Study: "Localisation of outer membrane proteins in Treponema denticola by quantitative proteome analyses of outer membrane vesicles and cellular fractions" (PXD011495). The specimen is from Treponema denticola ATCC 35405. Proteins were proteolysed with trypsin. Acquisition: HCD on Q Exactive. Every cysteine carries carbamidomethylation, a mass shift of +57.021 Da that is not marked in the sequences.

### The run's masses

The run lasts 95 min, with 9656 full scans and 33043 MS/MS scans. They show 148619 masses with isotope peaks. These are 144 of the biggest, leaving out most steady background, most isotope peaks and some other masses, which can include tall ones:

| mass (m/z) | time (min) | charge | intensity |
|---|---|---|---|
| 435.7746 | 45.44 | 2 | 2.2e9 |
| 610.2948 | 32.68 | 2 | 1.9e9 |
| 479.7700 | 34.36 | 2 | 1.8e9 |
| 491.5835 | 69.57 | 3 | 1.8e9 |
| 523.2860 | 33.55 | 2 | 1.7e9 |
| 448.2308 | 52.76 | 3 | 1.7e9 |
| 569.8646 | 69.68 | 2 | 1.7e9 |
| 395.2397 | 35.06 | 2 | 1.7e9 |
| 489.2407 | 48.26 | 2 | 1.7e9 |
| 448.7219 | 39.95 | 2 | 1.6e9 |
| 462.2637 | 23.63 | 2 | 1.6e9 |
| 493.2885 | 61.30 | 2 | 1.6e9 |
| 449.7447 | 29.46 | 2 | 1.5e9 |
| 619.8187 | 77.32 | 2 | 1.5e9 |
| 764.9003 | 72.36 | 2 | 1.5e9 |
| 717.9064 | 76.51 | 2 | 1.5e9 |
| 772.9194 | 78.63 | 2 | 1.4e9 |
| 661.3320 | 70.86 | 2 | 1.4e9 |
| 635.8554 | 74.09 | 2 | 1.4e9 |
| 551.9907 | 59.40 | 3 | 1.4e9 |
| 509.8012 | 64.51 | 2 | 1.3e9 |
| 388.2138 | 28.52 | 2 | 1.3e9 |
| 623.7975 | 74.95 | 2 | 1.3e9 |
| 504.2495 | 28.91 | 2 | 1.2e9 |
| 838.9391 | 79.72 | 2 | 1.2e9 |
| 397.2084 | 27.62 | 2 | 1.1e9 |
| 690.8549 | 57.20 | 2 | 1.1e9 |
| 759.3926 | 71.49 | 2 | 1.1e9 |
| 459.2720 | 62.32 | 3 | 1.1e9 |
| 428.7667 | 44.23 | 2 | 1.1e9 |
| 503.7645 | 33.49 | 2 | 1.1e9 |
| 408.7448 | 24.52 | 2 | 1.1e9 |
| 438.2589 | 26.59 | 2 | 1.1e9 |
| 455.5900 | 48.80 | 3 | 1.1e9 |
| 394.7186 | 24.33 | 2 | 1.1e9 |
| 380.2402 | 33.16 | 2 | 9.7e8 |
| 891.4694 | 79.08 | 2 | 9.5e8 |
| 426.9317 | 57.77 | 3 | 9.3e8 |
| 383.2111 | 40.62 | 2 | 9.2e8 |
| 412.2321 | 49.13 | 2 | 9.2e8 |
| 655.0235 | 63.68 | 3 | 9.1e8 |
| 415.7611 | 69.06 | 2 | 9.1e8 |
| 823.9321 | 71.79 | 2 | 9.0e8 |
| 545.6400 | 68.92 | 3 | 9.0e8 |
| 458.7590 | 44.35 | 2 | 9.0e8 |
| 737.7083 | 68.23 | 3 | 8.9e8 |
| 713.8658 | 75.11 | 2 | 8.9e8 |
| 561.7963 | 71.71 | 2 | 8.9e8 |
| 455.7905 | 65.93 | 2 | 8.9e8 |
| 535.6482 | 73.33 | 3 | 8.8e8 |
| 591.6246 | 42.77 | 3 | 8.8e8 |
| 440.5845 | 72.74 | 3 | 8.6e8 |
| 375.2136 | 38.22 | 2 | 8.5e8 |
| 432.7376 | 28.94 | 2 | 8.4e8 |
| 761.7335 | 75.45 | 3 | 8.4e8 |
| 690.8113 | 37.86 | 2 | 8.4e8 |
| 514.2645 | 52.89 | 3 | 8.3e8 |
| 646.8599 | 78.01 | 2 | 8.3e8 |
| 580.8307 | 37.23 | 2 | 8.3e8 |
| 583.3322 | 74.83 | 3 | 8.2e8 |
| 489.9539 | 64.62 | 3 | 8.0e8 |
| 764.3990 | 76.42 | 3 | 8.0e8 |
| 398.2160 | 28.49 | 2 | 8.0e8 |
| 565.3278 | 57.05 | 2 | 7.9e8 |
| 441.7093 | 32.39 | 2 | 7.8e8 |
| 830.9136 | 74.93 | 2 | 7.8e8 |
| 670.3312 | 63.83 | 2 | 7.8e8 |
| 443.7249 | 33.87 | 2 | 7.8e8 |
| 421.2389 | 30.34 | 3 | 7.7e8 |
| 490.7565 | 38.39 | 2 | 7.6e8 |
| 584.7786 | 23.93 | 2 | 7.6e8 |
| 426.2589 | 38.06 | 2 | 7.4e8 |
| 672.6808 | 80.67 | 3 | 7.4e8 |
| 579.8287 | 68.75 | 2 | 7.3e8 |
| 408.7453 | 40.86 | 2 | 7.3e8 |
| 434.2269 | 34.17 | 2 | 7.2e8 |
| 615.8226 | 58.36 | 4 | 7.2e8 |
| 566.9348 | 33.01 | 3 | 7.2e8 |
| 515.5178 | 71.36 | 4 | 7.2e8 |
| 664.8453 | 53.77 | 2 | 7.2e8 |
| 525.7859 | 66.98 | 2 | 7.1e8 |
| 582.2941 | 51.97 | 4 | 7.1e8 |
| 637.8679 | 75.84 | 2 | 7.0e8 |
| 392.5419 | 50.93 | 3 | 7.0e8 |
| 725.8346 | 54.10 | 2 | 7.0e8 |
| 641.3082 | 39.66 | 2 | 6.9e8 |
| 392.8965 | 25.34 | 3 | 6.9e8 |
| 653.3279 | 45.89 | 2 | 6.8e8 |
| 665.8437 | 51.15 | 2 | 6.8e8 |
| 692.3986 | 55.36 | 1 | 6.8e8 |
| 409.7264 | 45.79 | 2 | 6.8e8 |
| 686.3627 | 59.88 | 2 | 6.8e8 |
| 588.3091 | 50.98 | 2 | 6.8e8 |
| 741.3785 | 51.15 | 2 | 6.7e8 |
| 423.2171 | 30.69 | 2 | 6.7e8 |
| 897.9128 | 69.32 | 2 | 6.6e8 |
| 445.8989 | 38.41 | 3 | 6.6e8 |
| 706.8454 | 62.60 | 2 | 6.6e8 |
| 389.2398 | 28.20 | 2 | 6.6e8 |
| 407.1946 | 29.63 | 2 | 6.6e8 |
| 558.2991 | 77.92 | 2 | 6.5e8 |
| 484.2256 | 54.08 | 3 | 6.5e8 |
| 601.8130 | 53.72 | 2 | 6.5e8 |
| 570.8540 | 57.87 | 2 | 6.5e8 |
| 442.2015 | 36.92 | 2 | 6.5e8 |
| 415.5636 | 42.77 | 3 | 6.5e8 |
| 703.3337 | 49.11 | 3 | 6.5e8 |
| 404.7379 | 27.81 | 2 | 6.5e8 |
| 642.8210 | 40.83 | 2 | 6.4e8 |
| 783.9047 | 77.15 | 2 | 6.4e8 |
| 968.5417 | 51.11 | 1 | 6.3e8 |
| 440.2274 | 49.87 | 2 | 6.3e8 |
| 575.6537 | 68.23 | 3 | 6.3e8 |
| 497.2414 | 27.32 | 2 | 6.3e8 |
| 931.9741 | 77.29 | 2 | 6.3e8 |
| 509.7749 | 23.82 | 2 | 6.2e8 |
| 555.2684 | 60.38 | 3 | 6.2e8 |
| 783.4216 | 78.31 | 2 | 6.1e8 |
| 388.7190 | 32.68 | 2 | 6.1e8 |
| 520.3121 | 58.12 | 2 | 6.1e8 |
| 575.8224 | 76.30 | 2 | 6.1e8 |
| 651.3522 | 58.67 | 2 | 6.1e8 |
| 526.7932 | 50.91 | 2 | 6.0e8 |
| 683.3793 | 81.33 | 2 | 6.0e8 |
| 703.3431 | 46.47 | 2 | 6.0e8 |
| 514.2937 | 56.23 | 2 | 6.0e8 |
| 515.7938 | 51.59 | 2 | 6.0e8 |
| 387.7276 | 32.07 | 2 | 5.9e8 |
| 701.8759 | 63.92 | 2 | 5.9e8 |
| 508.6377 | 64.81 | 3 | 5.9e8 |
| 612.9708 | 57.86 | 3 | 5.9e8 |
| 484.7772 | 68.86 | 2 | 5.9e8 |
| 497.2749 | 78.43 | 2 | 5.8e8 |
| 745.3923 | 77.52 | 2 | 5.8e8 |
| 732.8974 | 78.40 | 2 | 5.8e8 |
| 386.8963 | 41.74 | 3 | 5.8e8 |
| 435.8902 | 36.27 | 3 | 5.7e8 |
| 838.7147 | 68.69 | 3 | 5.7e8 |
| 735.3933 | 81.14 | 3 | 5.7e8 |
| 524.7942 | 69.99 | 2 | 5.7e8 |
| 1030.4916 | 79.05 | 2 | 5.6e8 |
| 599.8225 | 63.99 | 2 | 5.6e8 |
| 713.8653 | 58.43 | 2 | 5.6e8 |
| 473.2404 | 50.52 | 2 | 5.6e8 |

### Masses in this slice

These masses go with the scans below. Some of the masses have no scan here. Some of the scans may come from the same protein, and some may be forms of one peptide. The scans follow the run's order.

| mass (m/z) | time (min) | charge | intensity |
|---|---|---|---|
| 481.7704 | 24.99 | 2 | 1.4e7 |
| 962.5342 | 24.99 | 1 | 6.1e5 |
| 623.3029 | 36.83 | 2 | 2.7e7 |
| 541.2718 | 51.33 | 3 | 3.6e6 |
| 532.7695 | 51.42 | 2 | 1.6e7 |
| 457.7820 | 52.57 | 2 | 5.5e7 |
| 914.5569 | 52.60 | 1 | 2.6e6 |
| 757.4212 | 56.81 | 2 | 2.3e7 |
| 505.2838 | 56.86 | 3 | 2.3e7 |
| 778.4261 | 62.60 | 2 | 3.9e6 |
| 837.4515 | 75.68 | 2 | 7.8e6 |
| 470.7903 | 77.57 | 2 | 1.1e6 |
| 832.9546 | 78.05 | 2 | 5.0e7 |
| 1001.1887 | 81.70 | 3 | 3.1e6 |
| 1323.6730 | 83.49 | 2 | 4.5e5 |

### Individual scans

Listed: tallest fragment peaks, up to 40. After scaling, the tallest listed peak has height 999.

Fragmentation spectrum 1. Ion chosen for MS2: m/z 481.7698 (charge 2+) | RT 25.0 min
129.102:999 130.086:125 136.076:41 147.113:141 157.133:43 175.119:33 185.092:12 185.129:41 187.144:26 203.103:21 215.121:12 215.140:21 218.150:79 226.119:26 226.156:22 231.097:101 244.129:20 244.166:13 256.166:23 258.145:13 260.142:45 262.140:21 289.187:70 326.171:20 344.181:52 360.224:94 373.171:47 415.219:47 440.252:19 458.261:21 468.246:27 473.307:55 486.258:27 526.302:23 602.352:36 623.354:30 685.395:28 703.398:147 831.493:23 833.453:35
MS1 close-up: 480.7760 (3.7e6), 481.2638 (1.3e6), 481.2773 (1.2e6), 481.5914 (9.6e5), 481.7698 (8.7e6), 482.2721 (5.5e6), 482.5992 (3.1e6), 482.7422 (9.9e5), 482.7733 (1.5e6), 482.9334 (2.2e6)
Interpreted peaks: 147.113 y1 +K; 218.150 y2 +A; 289.187 y3 +A; 360.224 y4 +A; 473.307 y5 +I; 602.352 y6 +E; 703.398 y7 +T; 831.493 y8 +K; 260.142 b2 +MK; 129.102 y1-H2O; 130.086 y1-NH3; 256.166 internal-IAA; 326.171 internal-TEI-H2O; 344.181 internal-TEI; 415.219 internal-TEIA
Best match: MKTEIAAAK - 0.99
Source protein: Iron compound ABC transporter, periplasmic iron compound-binding protein, putative (TDE_0758, Q73PN9)

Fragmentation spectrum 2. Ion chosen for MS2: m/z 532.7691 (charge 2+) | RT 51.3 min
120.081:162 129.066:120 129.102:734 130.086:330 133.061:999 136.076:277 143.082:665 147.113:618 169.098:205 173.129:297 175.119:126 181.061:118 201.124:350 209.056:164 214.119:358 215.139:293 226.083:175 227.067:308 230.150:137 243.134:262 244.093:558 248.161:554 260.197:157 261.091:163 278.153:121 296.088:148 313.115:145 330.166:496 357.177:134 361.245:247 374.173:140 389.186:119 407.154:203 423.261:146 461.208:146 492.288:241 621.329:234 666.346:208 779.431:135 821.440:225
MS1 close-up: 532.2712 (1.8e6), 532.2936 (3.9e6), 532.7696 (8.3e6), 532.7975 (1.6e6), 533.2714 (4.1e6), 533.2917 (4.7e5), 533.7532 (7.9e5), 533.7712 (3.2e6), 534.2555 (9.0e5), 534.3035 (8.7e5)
Interpreted peaks: 147.113 y1 +K; 248.161 y2 +T; 361.245 y3 +L; 492.288 y4 +M; 621.329 y5 +E; 821.440 y7 +SI; 244.093 b2 +DQ; 129.102 y1-H2O; 130.086 y1-NH3; 230.150 y2-H2O; 226.083 b2-H2O; 227.067 b2-NH3; 313.115 b3-H2O; 330.166 internal-SIE; 374.173 internal-IEM; 461.208 internal-SIEM
Best match: DQSIEMLTK - 0.99
Source protein: Iron compound ABC transporter, periplasmic iron compound-binding protein, putative (TDE_0758, Q73PN9)
Likely also present: AAAAINEYLK (2+), giving 143.082 b2; 214.119 b3; 260.197 y2; 423.261 y3; 666.346 y5; 779.431 y6

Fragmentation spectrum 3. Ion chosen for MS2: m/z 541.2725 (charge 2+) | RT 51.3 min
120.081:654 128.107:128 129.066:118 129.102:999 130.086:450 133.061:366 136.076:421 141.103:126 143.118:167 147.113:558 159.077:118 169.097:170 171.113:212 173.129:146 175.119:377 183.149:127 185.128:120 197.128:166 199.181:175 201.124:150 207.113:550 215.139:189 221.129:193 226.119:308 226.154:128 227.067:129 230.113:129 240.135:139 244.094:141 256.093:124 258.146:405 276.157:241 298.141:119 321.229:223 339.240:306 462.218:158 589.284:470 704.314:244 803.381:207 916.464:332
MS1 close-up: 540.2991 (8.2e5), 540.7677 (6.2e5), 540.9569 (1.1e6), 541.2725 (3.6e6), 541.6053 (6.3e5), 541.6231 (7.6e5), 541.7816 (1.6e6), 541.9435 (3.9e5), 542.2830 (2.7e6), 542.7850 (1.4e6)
Interpreted peaks: nothing assigned
Best match: no confident match

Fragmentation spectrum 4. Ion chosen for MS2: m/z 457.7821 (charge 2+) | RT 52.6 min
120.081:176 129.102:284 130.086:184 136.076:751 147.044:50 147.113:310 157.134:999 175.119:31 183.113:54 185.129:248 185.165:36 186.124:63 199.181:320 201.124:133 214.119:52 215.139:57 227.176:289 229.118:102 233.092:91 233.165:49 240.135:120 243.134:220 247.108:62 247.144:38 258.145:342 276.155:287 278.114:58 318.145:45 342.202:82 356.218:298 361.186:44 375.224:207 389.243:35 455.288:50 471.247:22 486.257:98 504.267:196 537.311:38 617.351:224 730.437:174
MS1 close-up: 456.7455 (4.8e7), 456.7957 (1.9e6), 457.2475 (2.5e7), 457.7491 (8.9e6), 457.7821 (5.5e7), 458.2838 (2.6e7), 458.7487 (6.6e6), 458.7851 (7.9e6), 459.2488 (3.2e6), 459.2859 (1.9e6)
Interpreted peaks: 147.113 y1 +K; 276.155 y2 +E; 375.224 y3 +V; 504.267 y4 +E; 617.351 y5 +I; 730.437 y6 +I; 185.129 b2 +AI; 129.102 y1-H2O; 130.086 y1-NH3; 258.145 y2-H2O; 486.257 y4-H2O; 157.134 a2; 199.181 internal-II-CO; 201.124 internal-EV-CO; 215.139 internal-IE-CO; 227.176 internal-II; 229.118 internal-EV; 243.134 internal-IE; 342.202 internal-IEV; 356.218 internal-IIE; 455.288 internal-IIEV; 471.247 internal-IEVE
Best match: AIIIEVEK - 0.99
Source protein: Iron compound ABC transporter, periplasmic iron compound-binding protein, putative (TDE_0758, Q73PN9)

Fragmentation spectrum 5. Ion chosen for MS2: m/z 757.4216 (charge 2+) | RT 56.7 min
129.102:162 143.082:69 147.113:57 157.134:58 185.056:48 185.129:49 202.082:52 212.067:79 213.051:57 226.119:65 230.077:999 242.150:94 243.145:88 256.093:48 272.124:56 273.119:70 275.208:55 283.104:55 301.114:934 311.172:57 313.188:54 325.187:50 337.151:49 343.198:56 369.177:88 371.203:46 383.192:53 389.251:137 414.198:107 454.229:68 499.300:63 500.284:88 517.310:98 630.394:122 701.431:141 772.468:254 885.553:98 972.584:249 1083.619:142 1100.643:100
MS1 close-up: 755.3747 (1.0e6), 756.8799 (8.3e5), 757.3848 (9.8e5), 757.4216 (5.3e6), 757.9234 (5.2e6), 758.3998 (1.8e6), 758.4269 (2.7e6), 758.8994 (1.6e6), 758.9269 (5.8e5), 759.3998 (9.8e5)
Interpreted peaks: 147.113 y1 +K; 275.208 y2 +K; 389.251 y3 +N; 517.310 y4 +Q; 630.394 y5 +L; 701.431 y6 +A; 772.468 y7 +A; 885.553 y8 +I; 972.584 y9 +S; 1100.643 y10 +Q; 230.077 b2 +DN; 301.114 b3 +A; 414.198 b4 +L; 129.102 y1-H2O; 499.300 y4-H2O; 500.284 y4-NH3; 1083.619 y10-NH3; 212.067 b2-H2O; 213.051 b2-NH3; 283.104 b3-H2O; 202.082 a2; 273.119 a3; 143.082 internal-AA; 157.134 internal-AL-CO; 185.129 internal-AL; 242.150 internal-LQ; 243.145 internal-NK; 313.188 internal-ALQ; 343.198 internal-SIAA; 371.203 internal-QNK
Best match: DNALQSIAALQNKK - 0.99
Source protein: Iron compound ABC transporter, periplasmic iron compound-binding protein, putative (TDE_0758, Q73PN9)

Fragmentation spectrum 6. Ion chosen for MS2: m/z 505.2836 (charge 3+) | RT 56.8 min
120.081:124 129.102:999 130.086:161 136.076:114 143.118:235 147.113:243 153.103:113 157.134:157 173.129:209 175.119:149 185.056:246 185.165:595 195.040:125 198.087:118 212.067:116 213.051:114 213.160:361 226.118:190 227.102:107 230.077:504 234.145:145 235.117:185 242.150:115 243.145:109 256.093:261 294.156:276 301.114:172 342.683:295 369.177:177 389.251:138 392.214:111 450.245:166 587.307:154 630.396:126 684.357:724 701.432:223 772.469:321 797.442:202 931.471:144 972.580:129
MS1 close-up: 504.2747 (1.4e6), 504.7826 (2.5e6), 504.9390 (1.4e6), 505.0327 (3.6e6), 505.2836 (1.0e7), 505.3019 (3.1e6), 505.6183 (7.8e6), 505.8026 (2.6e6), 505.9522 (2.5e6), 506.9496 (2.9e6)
The same neutral mass as scan 5, in a different charge state and at about the same time. The peaks in common include that scan's b2, b3, y1, y3, y5, y6, y7 and y9.
Interpreted peaks: 147.113 y1 +K; 389.251 y3 +NK; 630.396 y5 +LQ; 701.432 y6 +A; 772.469 y7 +A; 972.580 y9 +SI; 230.077 b2 +DN; 301.114 b3 +A; 129.102 y1-H2O; 130.086 y1-NH3; 212.067 b2-H2O; 213.051 b2-NH3
Best match: DNALQSIAALQNKK - 0.99
Source protein: Iron compound ABC transporter, periplasmic iron compound-binding protein, putative (TDE_0758, Q73PN9)

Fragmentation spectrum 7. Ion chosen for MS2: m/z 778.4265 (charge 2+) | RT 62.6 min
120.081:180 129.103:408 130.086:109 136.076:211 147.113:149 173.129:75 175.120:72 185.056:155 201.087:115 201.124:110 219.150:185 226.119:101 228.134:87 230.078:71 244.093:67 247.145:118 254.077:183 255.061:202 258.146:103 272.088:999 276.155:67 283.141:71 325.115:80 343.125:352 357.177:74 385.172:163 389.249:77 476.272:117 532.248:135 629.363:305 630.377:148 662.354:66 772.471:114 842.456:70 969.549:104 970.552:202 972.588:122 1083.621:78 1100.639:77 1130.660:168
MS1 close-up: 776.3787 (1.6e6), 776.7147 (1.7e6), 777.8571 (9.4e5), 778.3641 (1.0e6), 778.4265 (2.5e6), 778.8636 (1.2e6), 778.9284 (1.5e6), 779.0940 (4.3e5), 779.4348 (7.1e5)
Compared with scan 6, this peptide measures about 42.01 Da heavier. Shared peaks include scan 6's y1, y3, y7 and y9. Moved by the same mass: that scan's b2 to 272.088, b3 to 343.125.
Interpreted peaks: 147.113 y1 +K; 389.249 y3 +NK; 772.471 y7; 972.588 y9 +SI; 1100.639 y10 +Q; 272.088 b2 +(ac)-DN; 343.125 b3 +A; 129.103 y1-H2O; 130.086 y1-NH3; 1083.621 y10-NH3; 254.077 b2-H2O; 255.061 b2-NH3; 325.115 b3-H2O; 244.093 a2; 173.129 internal-SI-CO; 201.124 internal-SI
Best match: (ac)-DNALQSIAALQNKK - 0.50
Source protein: Iron compound ABC transporter, periplasmic iron compound-binding protein, putative (TDE_0758, Q73PN9), if the peptide is right

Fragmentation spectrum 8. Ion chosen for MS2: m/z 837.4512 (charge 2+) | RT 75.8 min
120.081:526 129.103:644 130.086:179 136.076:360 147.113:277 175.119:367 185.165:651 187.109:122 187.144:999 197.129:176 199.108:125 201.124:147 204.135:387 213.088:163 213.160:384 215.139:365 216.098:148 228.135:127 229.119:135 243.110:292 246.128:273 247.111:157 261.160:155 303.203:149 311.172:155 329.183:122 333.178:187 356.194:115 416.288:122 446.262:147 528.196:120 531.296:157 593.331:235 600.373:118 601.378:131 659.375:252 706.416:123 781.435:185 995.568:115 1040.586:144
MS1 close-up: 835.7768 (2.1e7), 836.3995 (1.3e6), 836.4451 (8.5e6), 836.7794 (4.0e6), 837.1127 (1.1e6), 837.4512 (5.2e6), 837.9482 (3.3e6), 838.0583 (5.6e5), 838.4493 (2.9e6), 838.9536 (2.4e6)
Interpreted peaks: 147.113 y1 +K; 204.135 y2 +G; 303.203 y3 +V; 416.288 y4 +L; 659.375 y7 +GAD; 215.139 b2 +TI; 329.183 b4 +GG; 129.103 y1-H2O; 130.086 y1-NH3; 187.109 y2-NH3; 197.129 b2-H2O; 311.172 b4-H2O; 187.144 a2; 228.135 internal-IGG; 243.110 internal-GGQ; 356.194 internal-IGGQ
Best match: TIGGQIAM(ox)QVGADLVGK - 0.90
Source protein: Iron compound ABC transporter, periplasmic iron compound-binding protein, putative (TDE_0758, Q73PN9)

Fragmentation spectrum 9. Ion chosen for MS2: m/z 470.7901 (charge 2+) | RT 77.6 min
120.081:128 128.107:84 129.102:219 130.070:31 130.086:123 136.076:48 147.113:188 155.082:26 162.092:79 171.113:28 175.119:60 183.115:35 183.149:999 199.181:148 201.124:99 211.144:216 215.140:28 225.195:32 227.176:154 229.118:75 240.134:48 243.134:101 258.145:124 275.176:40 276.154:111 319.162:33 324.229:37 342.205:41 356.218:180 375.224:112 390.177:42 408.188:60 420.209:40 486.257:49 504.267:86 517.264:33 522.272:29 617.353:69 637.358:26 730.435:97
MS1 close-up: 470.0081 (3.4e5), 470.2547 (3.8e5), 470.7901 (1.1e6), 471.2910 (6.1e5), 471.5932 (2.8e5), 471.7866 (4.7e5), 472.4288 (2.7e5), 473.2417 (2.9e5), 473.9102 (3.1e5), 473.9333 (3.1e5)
Relative to scan 4, this peptide measures about 26.02 Da heavier. Shared peaks include that scan's y1, y2, y3, y4, y5 and y6. Shifted by that mass: that scan's b2 to 211.144.
Interpreted peaks: 147.113 y1 +K; 276.154 y2 +E; 375.224 y3 +V; 504.267 y4 +E; 617.353 y5 +I; 730.435 y6 +I; 211.144 b2 +(+26)-AI; 324.229 b3 +I; 129.102 y1-H2O; 130.086 y1-NH3; 258.145 y2-H2O; 486.257 y4-H2O; 183.149 a2; 199.181 internal-II-CO; 201.124 internal-EV-CO; 215.140 internal-IE-CO; 227.176 internal-II; 229.118 internal-EV; 243.134 internal-IE; 342.205 internal-IEV; 356.218 internal-IIE
Best match: (+26)-AIIIEVEK - 0.85
Source protein: Iron compound ABC transporter, periplasmic iron compound-binding protein, putative (TDE_0758, Q73PN9)

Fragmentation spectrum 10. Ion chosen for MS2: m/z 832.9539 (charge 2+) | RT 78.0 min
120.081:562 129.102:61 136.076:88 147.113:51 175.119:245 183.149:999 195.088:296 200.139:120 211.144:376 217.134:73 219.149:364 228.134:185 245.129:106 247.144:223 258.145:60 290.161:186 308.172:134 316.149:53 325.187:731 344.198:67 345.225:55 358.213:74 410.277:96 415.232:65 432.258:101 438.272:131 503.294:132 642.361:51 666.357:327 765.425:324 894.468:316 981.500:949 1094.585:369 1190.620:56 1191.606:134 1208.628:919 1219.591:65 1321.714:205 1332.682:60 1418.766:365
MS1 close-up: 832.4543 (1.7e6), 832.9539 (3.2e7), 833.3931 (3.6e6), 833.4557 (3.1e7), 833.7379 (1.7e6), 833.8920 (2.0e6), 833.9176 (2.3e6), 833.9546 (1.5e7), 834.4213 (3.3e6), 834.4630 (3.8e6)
Interpreted peaks: 175.119 y1 +R; 345.225 y3 +GI; 432.258 y4 +S; 503.294 y5 +A; 666.357 y6 +Y; 765.425 y7 +V; 894.468 y8 +E; 981.500 y9 +S; 1094.585 y10 +L; 1208.628 y11 +N; 1321.714 y12 +I; 1418.766 y13 +P; 247.144 b2 +VF; 344.198 b3 +P; 415.232 y4-NH3; 1190.620 y11-H2O; 1191.606 y11-NH3; 219.149 a2; 183.149 internal-PI-CO; 200.139 internal-IN-CO; 211.144 internal-PI; 217.134 internal-FP-CO; 228.134 internal-IN; 245.129 internal-FP; 258.145 internal-SGI; 316.149 internal-SEV; 325.187 internal-PIN; 358.213 internal-FPI; 438.272 internal-PINL; 120.081 imm(F); 136.076 imm(Y)
Best match: VFPINLSEVYASGIR - 0.99
Source protein: Iron compound ABC transporter, periplasmic iron compound-binding protein, putative (TDE_0758, Q73PN9)

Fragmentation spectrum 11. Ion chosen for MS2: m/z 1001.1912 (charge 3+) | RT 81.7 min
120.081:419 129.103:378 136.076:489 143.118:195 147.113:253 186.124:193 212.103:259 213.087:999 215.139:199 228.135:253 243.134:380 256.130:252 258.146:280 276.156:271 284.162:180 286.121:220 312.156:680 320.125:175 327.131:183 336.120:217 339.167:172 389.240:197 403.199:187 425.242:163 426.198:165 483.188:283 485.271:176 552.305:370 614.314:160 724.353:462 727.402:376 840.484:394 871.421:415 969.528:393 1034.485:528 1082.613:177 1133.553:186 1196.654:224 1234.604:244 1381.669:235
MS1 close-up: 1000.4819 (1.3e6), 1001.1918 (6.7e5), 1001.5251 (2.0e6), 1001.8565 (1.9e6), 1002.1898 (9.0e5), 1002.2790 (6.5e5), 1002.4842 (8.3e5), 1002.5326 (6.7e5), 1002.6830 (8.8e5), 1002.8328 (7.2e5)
Interpreted peaks: 147.113 y1 +K; 276.156 y2 +E; 389.240 y3 +I; 552.305 y4 +Y; 724.353 y6 +GD; 871.421 y7 +F; 1034.485 y8 +Y; 1133.553 y9 +V; 1234.604 y10 +T; 1381.669 y11 +F; 228.135 b3 +GIG; 485.271 b5 +KE; 614.314 b6 +E; 727.402 b7 +L; 840.484 b8 +I; 969.528 b9 +E; 1082.613 b10 +L; 1196.654 b11 +N; 129.103 y1-H2O; 258.146 y2-H2O; 143.118 a2; 186.124 internal-GK; 212.103 internal-NP; 213.087 internal-PD; 215.139 internal-EL-CO; 243.134 internal-EL; 312.156 internal-PDV; 320.125 internal-FGD; 327.131 internal-NPD; 336.120 internal-GDY; 425.242 internal-PDVI; 426.198 internal-NPDV; 483.188 internal-YFGD; 120.081 imm(F); 136.076 imm(Y)
Best match: GIGKEELIELNPDVIFTVYFGDYIEK - 0.99
Source protein: Iron compound ABC transporter, periplasmic iron compound-binding protein, putative (TDE_0758, Q73PN9)

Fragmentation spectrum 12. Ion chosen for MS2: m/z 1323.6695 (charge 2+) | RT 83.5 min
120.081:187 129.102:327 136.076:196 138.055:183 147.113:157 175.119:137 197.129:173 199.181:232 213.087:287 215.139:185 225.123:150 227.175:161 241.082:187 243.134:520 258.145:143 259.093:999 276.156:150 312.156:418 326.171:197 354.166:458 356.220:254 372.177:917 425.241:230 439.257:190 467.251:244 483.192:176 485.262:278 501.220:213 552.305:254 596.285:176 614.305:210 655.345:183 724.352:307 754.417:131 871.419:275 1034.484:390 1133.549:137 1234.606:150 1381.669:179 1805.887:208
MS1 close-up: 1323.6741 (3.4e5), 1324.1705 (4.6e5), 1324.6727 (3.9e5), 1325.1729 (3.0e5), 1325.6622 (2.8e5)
Against scan 11, the neutral mass is about 355.23 Da lighter. The peaks in common include scan 11's y2, y4, y6, y7, y8, y9, y10 and y11. Shifted by that mass: that scan's b6 to 259.093 (b2 here), b7 to 372.177 (b3 here), b8 to 485.262 (b4 here), b9 to 614.305 (b5 here).
Interpreted peaks: 147.113 y1 +K; 276.156 y2 +E; 552.305 y4 +YI; 724.352 y6 +GD; 871.419 y7 +F; 1034.484 y8 +Y; 1133.549 y9 +V; 1234.606 y10 +T; 1381.669 y11 +F; 1805.887 y15; 259.093 b2 +EE; 372.177 b3 +L; 485.262 b4 +I; 614.305 b5 +E; 129.102 y1-H2O; 258.145 y2-H2O; 241.082 b2-H2O; 354.166 b3-H2O; 467.251 b4-H2O; 199.181 internal-LI-CO; 213.087 internal-PD; 215.139 internal-EL-CO; 225.123 internal-EL-H2O; 227.175 internal-LI; 243.134 internal-EL; 312.156 internal-PDV; 356.220 internal-ELI; 425.241 internal-PDVI; 483.192 internal-YFGD; 120.081 imm(F); 136.076 imm(Y)
Best match: EELIELNPDVIFTVYFGDYIEK - 0.99
Source protein: Iron compound ABC transporter, periplasmic iron compound-binding protein, putative (TDE_0758, Q73PN9)

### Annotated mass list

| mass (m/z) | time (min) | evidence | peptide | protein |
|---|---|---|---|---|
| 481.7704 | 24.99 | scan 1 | MKTEIAAAK | Iron compound ABC transporter, periplasmic iron compound-binding protein, putative (Q73PN9) |
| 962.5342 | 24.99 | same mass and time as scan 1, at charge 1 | MKTEIAAAK | Iron compound ABC transporter, periplasmic iron compound-binding protein, putative (Q73PN9) |
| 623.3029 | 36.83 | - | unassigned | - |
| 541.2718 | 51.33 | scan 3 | unassigned | - |
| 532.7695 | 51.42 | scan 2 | DQSIEMLTK | Iron compound ABC transporter, periplasmic iron compound-binding protein, putative (Q73PN9) |
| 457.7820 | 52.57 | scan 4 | AIIIEVEK | Iron compound ABC transporter, periplasmic iron compound-binding protein, putative (Q73PN9) |
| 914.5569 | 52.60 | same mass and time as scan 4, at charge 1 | AIIIEVEK | Iron compound ABC transporter, periplasmic iron compound-binding protein, putative (Q73PN9) |
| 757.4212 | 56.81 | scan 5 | DNALQSIAALQNKK | Iron compound ABC transporter, periplasmic iron compound-binding protein, putative (Q73PN9) |
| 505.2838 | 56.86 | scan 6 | DNALQSIAALQNKK | Iron compound ABC transporter, periplasmic iron compound-binding protein, putative (Q73PN9) |
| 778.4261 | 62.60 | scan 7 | (ac)-DNALQSIAALQNKK (uncertain) | Iron compound ABC transporter, periplasmic iron compound-binding protein, putative (Q73PN9), if the peptide is right |
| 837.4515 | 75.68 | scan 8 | TIGGQIAM(ox)QVGADLVGK | Iron compound ABC transporter, periplasmic iron compound-binding protein, putative (Q73PN9) |
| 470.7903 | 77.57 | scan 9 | (+26)-AIIIEVEK | Iron compound ABC transporter, periplasmic iron compound-binding protein, putative (Q73PN9) |
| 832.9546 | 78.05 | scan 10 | VFPINLSEVYASGIR | Iron compound ABC transporter, periplasmic iron compound-binding protein, putative (Q73PN9) |
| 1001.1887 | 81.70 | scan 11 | GIGKEELIELNPDVIFTVYFGDYIEK | Iron compound ABC transporter, periplasmic iron compound-binding protein, putative (Q73PN9) |
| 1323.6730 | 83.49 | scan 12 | EELIELNPDVIFTVYFGDYIEK | Iron compound ABC transporter, periplasmic iron compound-binding protein, putative (Q73PN9) |

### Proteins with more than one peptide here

- Scans 1, 2, 4, 5, 6, 8, 9, 10, 11 and 12: 8 peptides of Iron compound ABC transporter, periplasmic iron compound-binding protein, putative (TDE_0758, Q73PN9). These scans cover residues 195-203, 214-221, 232-248 and 252-315 of its 331 residues. Scan 7 may belong here too.